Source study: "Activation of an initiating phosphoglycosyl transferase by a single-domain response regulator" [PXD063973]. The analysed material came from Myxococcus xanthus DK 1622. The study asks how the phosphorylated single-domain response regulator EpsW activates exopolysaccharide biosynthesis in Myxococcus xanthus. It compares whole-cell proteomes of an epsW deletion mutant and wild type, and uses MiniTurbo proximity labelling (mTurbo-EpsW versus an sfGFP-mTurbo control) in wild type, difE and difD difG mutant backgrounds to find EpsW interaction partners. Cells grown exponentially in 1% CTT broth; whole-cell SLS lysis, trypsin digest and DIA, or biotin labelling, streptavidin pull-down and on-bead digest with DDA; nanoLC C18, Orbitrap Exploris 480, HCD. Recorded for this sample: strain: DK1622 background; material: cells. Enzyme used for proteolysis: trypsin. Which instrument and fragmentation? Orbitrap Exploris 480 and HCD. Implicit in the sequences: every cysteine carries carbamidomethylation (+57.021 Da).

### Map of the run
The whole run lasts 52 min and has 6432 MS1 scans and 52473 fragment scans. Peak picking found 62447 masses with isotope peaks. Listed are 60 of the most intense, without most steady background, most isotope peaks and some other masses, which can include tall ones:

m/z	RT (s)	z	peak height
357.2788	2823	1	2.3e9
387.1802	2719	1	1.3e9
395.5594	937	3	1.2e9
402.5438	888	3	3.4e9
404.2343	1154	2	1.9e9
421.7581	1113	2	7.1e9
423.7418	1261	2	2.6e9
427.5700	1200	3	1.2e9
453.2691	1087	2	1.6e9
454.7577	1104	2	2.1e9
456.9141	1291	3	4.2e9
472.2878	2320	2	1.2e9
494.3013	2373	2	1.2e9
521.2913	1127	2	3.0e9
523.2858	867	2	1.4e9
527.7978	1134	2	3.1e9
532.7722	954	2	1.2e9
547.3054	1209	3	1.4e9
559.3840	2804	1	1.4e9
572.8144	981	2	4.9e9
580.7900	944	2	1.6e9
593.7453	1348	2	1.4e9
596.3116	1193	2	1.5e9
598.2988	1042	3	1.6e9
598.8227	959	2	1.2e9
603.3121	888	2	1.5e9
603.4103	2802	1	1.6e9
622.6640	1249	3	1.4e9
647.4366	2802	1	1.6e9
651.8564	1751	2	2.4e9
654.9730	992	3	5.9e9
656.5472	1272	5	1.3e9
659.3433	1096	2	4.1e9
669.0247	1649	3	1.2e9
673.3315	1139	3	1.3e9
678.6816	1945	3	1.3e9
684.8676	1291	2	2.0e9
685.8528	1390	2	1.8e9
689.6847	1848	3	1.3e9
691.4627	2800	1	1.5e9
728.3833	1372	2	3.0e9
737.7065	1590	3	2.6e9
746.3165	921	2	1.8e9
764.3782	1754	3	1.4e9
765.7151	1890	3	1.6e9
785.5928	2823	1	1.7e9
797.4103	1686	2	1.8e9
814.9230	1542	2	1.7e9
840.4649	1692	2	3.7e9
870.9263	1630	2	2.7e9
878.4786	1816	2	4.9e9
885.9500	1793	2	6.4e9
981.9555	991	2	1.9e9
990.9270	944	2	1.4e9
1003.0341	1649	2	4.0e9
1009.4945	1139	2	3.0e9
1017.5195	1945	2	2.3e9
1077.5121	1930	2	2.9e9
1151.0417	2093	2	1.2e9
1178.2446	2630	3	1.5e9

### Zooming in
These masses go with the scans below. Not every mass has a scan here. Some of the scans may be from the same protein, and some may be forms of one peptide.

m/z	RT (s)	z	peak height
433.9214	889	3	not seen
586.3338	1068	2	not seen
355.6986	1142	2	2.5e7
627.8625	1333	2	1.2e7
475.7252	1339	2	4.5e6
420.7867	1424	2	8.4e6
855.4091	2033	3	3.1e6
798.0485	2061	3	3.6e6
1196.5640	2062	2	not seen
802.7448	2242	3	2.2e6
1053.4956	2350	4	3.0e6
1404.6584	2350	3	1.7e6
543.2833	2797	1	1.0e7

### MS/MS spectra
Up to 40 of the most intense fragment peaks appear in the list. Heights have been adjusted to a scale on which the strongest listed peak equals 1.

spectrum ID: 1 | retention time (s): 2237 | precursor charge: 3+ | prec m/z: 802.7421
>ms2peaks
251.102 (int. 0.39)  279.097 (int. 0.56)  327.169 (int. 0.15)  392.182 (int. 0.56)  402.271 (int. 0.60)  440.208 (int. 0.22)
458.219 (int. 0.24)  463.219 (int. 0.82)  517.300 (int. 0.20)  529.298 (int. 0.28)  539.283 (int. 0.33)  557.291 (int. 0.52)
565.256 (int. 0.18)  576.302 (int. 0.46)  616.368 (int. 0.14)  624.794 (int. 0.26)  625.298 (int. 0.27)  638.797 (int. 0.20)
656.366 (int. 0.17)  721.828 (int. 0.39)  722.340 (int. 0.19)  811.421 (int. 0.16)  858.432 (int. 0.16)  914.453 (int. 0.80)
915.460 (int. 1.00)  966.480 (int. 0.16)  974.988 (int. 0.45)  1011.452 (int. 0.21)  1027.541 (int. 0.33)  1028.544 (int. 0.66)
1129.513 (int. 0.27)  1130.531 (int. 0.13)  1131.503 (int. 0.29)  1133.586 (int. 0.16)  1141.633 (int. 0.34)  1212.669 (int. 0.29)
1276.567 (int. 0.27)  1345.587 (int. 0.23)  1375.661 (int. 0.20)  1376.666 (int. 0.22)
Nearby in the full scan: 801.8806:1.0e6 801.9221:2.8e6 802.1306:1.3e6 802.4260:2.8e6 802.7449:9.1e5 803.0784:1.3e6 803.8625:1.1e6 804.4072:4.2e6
Marked peaks: nothing assigned
Best candidate: no reliable match
Several fragments fit a peptide of similar m/z: DYLALIGDAVDNVPK [z=2] - b2 279.097, b3 392.182, b4 463.219, b5 576.302, y9 914.453, y10 1027.541

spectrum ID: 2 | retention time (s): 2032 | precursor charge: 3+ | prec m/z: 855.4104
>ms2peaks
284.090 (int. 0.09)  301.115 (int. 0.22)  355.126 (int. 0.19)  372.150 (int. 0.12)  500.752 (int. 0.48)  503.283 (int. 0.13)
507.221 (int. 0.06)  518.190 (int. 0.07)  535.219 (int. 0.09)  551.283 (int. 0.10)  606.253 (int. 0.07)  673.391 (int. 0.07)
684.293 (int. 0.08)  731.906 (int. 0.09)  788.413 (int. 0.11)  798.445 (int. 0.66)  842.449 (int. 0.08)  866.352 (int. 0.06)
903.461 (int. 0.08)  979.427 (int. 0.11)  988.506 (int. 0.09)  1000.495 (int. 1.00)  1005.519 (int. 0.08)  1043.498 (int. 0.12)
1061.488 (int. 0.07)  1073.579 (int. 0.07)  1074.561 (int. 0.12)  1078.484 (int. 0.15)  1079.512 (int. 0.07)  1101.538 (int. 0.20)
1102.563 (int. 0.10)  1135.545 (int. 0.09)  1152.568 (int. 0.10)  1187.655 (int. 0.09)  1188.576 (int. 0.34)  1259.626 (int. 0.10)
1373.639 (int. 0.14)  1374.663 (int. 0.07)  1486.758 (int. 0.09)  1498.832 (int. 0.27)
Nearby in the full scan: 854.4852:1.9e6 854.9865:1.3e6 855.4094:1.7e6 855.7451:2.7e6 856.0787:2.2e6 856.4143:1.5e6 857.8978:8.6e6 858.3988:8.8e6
Marked peaks:
| m/z | ion |
|---|---|
| 284.090 | b3-NH3 |
| 301.115 | b3 |
| 355.126 | b4-NH3 |
| 372.150 | b4 |
| 500.752 | y10 2+ |
| 503.283 | y5 |
| 507.221 | a5 |
| 518.190 | b5-NH3 |
| 535.219 | b5 |
| 551.283 | y11 2+ |
| 606.253 | b6 |
| 673.391 | y7 |
| 788.413 | y8 |
| 979.427 | b9 |
| 1000.495 | y10 |
| 1078.484 | b10 |
| 1101.538 | y11 |
| 1188.576 | y12 |
| 1259.626 | y13 |
| 1373.639 | y14 |
| 1486.758 | y15 |
Best candidate: GNEAYAEMLVLNASTPDDAVADVAK
Conf.: high

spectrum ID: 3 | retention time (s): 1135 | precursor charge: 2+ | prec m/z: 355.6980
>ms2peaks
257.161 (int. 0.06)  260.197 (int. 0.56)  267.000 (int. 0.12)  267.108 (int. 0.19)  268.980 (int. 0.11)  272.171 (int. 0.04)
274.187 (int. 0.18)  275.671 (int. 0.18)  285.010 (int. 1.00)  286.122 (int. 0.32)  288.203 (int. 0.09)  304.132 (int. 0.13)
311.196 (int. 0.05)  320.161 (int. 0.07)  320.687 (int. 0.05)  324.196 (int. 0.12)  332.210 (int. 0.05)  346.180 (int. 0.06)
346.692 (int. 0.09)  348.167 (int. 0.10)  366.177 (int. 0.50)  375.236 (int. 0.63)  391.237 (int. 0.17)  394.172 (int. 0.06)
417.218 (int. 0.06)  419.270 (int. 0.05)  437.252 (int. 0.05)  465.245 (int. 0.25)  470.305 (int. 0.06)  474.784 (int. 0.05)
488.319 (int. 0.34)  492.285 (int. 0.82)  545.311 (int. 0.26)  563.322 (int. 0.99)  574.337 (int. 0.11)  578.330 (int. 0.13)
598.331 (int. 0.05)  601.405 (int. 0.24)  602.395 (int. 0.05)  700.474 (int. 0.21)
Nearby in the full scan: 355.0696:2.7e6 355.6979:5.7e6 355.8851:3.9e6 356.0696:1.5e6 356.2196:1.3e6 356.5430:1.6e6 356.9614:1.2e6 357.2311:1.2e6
Marked peaks: nothing assigned
Best candidate: unidentified
Several fragments fit a peptide of similar m/z: VEHVLLTVR [z=3] - y2 274.187, b3 366.177, y3 375.236, b4 465.245, y4 488.319, b5 578.330, y5 601.405, y6 700.474

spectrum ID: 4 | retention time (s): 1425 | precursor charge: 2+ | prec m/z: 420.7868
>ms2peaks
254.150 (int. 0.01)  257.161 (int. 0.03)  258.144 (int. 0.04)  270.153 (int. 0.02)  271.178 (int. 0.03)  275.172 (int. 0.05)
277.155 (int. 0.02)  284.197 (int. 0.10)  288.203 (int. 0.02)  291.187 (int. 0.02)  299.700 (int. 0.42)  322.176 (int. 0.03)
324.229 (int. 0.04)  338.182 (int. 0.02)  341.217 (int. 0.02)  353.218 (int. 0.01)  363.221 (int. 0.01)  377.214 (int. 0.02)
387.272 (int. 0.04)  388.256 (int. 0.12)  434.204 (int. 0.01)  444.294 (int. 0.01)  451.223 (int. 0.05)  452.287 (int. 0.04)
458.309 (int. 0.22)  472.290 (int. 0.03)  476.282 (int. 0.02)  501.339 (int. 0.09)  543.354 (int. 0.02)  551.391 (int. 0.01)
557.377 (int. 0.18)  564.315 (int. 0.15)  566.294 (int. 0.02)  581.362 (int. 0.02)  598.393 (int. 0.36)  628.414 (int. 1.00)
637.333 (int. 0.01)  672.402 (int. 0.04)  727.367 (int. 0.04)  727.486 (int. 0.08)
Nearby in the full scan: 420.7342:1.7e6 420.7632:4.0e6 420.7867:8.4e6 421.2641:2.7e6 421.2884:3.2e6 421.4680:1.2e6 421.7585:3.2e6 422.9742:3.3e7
Marked peaks:
| m/z | ion |
|---|---|
| 271.178 | y2-NH3 |
| 284.197 | b3 |
| 288.203 | y2 |
| 341.217 | internal VAVA |
| 387.272 | y3 |
| 458.309 | y4 |
| 557.377 | y5 |
| 628.414 | y6 |
| 727.486 | y7 |
Best candidate: LVAVAVIR
Conf.: fairly high

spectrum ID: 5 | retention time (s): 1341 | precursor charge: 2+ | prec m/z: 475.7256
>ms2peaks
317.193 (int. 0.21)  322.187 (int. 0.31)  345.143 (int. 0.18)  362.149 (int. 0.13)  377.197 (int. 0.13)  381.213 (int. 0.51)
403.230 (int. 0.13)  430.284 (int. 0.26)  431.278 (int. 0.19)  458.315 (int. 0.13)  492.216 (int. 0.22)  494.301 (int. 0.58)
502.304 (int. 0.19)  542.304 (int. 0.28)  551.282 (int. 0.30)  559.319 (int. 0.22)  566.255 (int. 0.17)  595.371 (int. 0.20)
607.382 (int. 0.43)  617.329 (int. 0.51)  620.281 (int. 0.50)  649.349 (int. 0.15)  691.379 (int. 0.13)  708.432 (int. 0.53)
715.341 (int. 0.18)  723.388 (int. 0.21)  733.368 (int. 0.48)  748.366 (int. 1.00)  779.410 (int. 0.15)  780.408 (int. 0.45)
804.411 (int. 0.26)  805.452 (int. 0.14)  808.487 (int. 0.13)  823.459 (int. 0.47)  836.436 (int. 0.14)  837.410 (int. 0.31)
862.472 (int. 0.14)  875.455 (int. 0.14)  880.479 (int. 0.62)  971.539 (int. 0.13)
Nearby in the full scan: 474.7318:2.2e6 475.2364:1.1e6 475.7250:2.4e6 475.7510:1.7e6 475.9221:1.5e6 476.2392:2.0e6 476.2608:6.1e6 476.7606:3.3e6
Marked peaks:
| m/z | ion |
|---|---|
| 502.304 | y4 |
| 617.329 | y5 |
| 748.366 | y6 |
Best candidate: AMMDDVLR
Conf.: fairly high
Looks chimeric with: AGDTILFSK [z=2] - b4 345.143, y3 381.213, y4 494.301, y5 607.382, y6 708.432, y7 823.459, y8 880.479

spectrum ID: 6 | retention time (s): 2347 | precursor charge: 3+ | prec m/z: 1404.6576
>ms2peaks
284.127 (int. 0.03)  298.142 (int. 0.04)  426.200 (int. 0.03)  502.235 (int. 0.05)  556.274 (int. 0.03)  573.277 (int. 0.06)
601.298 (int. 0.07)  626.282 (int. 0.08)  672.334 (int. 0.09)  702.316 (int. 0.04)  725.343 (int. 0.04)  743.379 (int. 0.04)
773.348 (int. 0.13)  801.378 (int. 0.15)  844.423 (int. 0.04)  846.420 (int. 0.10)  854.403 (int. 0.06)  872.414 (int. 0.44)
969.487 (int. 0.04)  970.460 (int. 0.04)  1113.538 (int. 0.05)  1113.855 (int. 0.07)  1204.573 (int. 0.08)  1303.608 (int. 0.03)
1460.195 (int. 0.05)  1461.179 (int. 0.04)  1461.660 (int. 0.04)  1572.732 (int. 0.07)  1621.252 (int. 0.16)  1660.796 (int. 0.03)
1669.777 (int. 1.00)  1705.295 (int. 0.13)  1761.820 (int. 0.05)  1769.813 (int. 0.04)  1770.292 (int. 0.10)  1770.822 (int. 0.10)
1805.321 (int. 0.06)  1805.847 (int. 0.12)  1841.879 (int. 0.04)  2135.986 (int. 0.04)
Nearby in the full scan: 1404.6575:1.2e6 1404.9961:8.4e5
Marked peaks:
| m/z | ion |
|---|---|
| 298.142 | internal PEA |
| 601.298 | b6 |
| 672.334 | b7 |
| 801.378 | b8 |
| 844.423 | a9 |
| 846.420 | y7 |
| 854.403 | b9-H2O |
| 872.414 | b9 |
| 1204.573 | y11 |
| 1461.660 | y14 |
| 1572.732 | y29 2+ |
| 1621.252 | y30 2+ |
| 1669.777 | y31 2+ |
| 1705.295 | y32 2+ |
| 1769.813 | y33 2+ |
| 1805.321 | y34 2+ |
Best candidate: VFGPEAAEAPPPQGPTAEEVLQEFQEAADESAAPMEEGKR selected as M+2
Conf.: fairly high

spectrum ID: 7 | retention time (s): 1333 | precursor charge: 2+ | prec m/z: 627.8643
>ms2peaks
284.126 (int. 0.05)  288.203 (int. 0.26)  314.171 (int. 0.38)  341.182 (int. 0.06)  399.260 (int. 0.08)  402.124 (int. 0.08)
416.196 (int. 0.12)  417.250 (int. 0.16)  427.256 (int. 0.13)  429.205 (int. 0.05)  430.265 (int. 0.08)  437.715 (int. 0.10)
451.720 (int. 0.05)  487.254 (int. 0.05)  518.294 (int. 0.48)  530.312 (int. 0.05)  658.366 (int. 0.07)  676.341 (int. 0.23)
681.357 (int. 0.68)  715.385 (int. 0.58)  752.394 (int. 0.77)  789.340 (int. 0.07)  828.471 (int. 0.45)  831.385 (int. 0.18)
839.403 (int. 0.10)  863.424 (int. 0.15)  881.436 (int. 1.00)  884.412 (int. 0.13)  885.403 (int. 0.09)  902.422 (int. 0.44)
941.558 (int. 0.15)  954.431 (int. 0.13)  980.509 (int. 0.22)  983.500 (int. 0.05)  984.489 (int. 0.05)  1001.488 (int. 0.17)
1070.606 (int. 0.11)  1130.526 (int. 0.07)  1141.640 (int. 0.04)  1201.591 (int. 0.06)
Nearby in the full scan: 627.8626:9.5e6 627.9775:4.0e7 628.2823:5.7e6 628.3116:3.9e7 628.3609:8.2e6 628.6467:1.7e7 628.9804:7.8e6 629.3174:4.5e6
Marked peaks:
| m/z | ion |
|---|---|
| 288.203 | y2 |
| 314.171 | b3 |
| 399.260 | a4 |
| 427.256 | b4 |
| 530.312 | y4 |
| 658.366 | y5 |
| 715.385 | y6 |
| 828.471 | y7 |
| 941.558 | y8 |
| 1070.606 | y9 |
| 1141.640 | y10 |
Best candidate: LAEIIGQNQLR
Conf.: high

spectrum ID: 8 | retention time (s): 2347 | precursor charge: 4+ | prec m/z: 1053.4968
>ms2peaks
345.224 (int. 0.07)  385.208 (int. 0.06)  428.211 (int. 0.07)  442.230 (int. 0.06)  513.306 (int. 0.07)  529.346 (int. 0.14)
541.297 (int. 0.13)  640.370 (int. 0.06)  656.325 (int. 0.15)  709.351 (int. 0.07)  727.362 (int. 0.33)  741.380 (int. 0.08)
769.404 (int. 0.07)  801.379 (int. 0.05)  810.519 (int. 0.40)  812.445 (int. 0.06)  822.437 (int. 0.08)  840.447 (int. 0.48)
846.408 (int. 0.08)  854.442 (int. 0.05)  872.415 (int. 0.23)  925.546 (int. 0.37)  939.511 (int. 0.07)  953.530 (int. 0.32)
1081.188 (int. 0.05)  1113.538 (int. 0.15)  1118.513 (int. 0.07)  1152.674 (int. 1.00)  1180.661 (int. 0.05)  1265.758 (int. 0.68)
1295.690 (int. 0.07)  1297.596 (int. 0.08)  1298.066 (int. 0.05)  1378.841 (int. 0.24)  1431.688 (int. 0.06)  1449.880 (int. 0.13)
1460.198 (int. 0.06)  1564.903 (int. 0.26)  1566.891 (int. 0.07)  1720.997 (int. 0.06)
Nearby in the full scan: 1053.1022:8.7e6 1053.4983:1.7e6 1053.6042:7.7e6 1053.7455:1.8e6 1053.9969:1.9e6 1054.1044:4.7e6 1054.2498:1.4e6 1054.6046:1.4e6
Marked peaks:
| m/z | ion |
|---|---|
| 801.379 | b8 |
| 846.408 | y7 |
| 872.415 | b9 |
| 1081.188 | y30 3+ |
| 1113.538 | y31 3+ |
| 1118.513 | y20 2+ |
| 1460.198 | y27 2+ |
Best candidate: VFGPEAAEAPPPQGPTAEEVLQEFQEAADESAAPMEEGKR selected as M+1
Conf.: low

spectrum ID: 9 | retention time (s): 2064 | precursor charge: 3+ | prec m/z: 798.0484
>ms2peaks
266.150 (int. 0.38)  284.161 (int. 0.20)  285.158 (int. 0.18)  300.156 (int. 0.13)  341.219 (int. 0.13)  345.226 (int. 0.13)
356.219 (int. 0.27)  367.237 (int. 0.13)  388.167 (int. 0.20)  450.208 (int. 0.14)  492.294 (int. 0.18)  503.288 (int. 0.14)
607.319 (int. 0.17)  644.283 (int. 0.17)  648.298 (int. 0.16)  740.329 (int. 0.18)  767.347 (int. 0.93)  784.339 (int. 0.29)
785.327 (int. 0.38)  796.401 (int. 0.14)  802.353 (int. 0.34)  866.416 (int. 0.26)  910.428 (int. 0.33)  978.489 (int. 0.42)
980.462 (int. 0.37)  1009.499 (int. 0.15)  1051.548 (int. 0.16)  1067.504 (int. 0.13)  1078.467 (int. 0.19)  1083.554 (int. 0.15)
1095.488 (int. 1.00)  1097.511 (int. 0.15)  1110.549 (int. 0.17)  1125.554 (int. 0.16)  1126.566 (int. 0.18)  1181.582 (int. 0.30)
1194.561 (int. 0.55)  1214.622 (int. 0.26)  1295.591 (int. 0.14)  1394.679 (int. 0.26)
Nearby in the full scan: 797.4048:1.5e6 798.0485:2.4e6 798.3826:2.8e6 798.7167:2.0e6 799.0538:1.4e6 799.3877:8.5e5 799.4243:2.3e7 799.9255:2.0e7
Marked peaks:
| m/z | ion |
|---|---|
| 266.150 | internal PVS-H2O |
| 284.161 | internal PVS |
| 345.226 | y3 |
| 388.167 | b3 |
| 492.294 | y4 |
| 607.319 | y5 |
| 644.283 | b6 |
| 767.347 | y6 |
| 784.339 | b8-H2O |
| 785.327 | b8-NH3 |
| 802.353 | b8 |
| 866.416 | y7 |
| 980.462 | y8 |
| 1067.504 | b11-H2O |
| 1078.467 | y9-NH3 |
| 1095.488 | y9 |
| 1181.582 | b12-NH3 |
| 1194.561 | y10 |
| 1394.679 | y12 |
Best candidate: NLCANASAPVSLVDNVCDFAVR
Conf.: high

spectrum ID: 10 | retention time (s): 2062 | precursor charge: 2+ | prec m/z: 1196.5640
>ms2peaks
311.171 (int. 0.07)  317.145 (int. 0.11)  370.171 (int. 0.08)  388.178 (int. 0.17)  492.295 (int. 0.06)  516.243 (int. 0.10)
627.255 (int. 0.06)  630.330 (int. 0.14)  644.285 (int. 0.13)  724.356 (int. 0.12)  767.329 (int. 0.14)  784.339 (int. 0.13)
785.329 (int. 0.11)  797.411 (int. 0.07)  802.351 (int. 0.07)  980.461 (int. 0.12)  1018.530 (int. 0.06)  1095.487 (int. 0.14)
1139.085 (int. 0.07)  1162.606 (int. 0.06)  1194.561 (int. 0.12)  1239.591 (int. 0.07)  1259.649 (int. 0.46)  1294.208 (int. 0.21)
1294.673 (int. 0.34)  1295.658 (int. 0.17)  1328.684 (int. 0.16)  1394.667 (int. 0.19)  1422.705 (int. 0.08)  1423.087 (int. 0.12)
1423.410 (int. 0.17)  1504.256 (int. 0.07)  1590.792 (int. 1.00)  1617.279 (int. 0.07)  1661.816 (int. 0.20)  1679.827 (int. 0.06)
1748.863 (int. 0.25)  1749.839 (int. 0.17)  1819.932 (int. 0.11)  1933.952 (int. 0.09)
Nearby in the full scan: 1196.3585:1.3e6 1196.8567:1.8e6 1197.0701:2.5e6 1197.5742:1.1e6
Same neutral mass as scan 9, in a different charge state and at about the same time. Recurring here: that scan's b6, b8, y4, y8, y9, y10 and y12.
Marked peaks:
| m/z | ion |
|---|---|
| 492.295 | y4 |
| 627.255 | b6-NH3 |
| 644.285 | b6 |
| 784.339 | b8-H2O |
| 785.329 | b8-NH3 |
| 802.351 | b8 |
| 980.461 | y8 |
| 1095.487 | y9 |
| 1194.561 | y10 |
| 1394.667 | y12 |
| 1590.792 | y14 |
| 1661.816 | y15 |
| 1748.863 | y16 |
| 1819.932 | y17 |
| 1933.952 | y18 |
Best candidate: NLCANASAPVSLVDNVCDFAVR
Conf.: fairly high

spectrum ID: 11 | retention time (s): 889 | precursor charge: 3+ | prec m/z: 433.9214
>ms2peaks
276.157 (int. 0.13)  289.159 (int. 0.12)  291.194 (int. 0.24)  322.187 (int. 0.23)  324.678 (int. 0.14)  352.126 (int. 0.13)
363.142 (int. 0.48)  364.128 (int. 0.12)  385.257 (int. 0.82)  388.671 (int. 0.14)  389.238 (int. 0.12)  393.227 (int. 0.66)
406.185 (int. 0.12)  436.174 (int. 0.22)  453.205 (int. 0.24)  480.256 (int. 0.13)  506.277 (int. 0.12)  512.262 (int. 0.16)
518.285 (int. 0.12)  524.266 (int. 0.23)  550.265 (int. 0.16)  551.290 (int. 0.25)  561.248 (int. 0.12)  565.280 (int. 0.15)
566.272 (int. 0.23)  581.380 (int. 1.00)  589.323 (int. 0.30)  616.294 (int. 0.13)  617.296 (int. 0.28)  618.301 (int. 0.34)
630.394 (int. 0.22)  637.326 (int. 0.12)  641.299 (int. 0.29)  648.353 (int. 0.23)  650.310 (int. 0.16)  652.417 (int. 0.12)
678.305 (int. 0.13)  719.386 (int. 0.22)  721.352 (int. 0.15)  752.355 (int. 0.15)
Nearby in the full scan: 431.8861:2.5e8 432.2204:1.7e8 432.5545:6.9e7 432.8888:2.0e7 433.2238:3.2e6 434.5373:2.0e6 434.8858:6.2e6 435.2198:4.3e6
Marked peaks:
| m/z | ion |
|---|---|
| 289.159 | b5 2+ |
| 291.194 | y5 2+ |
| 324.678 | b6 2+ |
| 385.257 | y3 |
| 480.256 | b4 |
| 581.380 | y5 |
| 648.353 | b6 |
| 652.417 | y6 |
| 719.386 | b7 |
Best candidate: KHVDPAAPVPLR
Conf.: fairly high

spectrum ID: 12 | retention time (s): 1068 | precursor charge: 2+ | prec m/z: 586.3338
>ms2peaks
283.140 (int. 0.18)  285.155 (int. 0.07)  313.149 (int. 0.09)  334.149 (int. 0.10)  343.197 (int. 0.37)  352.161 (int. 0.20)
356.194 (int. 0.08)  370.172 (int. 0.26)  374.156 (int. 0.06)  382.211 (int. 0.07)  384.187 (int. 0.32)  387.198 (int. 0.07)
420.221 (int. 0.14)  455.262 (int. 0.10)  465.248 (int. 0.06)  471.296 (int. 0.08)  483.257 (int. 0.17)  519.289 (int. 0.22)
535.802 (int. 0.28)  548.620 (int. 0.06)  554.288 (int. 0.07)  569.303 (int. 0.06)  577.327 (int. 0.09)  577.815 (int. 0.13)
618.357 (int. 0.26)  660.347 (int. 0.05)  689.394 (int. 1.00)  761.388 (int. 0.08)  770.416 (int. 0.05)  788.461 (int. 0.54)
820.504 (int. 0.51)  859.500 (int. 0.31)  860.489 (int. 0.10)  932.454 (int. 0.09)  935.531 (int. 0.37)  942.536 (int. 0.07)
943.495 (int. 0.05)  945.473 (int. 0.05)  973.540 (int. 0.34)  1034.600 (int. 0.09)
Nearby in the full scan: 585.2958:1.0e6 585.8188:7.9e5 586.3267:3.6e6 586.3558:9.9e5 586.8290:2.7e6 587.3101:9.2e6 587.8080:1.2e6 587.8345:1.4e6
Marked peaks:
| m/z | ion |
|---|---|
| 334.149 | b3-H2O |
| 352.161 | b3 |
| 577.327 | precursor-H2O 2+ |
| 577.815 | precursor-NH3 2+ |
| 820.504 | y8 |
| 935.531 | y9 |
| 1034.600 | y10 |
Best candidate: HVDPAAPVPLR
Conf.: fairly high

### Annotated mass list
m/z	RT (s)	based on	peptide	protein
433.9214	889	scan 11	KHVDPAAPVPLR	Uncharacterized protein (Q1D4U8)
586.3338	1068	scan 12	HVDPAAPVPLR	Uncharacterized protein (Q1D4U8)
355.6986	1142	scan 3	unassigned	-
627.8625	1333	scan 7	LAEIIGQNQLR	Uncharacterized protein (Q1D4U8)
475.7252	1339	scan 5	AMMDDVLR	Uncharacterized protein (Q1D4U8)
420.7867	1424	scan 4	LVAVAVIR	Uncharacterized protein (Q1D4U8)
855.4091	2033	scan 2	GNEAYAEMLVLNASTPDDAVADVAK	Uncharacterized protein (Q1D4U8)
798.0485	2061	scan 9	NLCANASAPVSLVDNVCDFAVR	Uncharacterized protein (Q1D4U8)
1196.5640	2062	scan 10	NLCANASAPVSLVDNVCDFAVR	Uncharacterized protein (Q1D4U8)
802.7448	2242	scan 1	unassigned	-
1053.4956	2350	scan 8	VFGPEAAEAPPPQGPTAEEVLQEFQEAADESAAPMEEGKR selected as M+1 (uncertain)	Uncharacterized protein (Q1D4U8), if the peptide is right
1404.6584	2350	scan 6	VFGPEAAEAPPPQGPTAEEVLQEFQEAADESAAPMEEGKR selected as M+2	Uncharacterized protein (Q1D4U8)
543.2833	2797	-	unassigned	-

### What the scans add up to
- Scans 2, 4, 5, 6, 7, 9, 10, 11 and 12: 8 peptides of Uncharacterized protein (MXAN_4150, Q1D4U8). These scans cover residues 29-40, 109-133, 139-149, 159-180, 198-237, 274-281 and 298-305 of its 377 residues. Scan 8 may belong here too.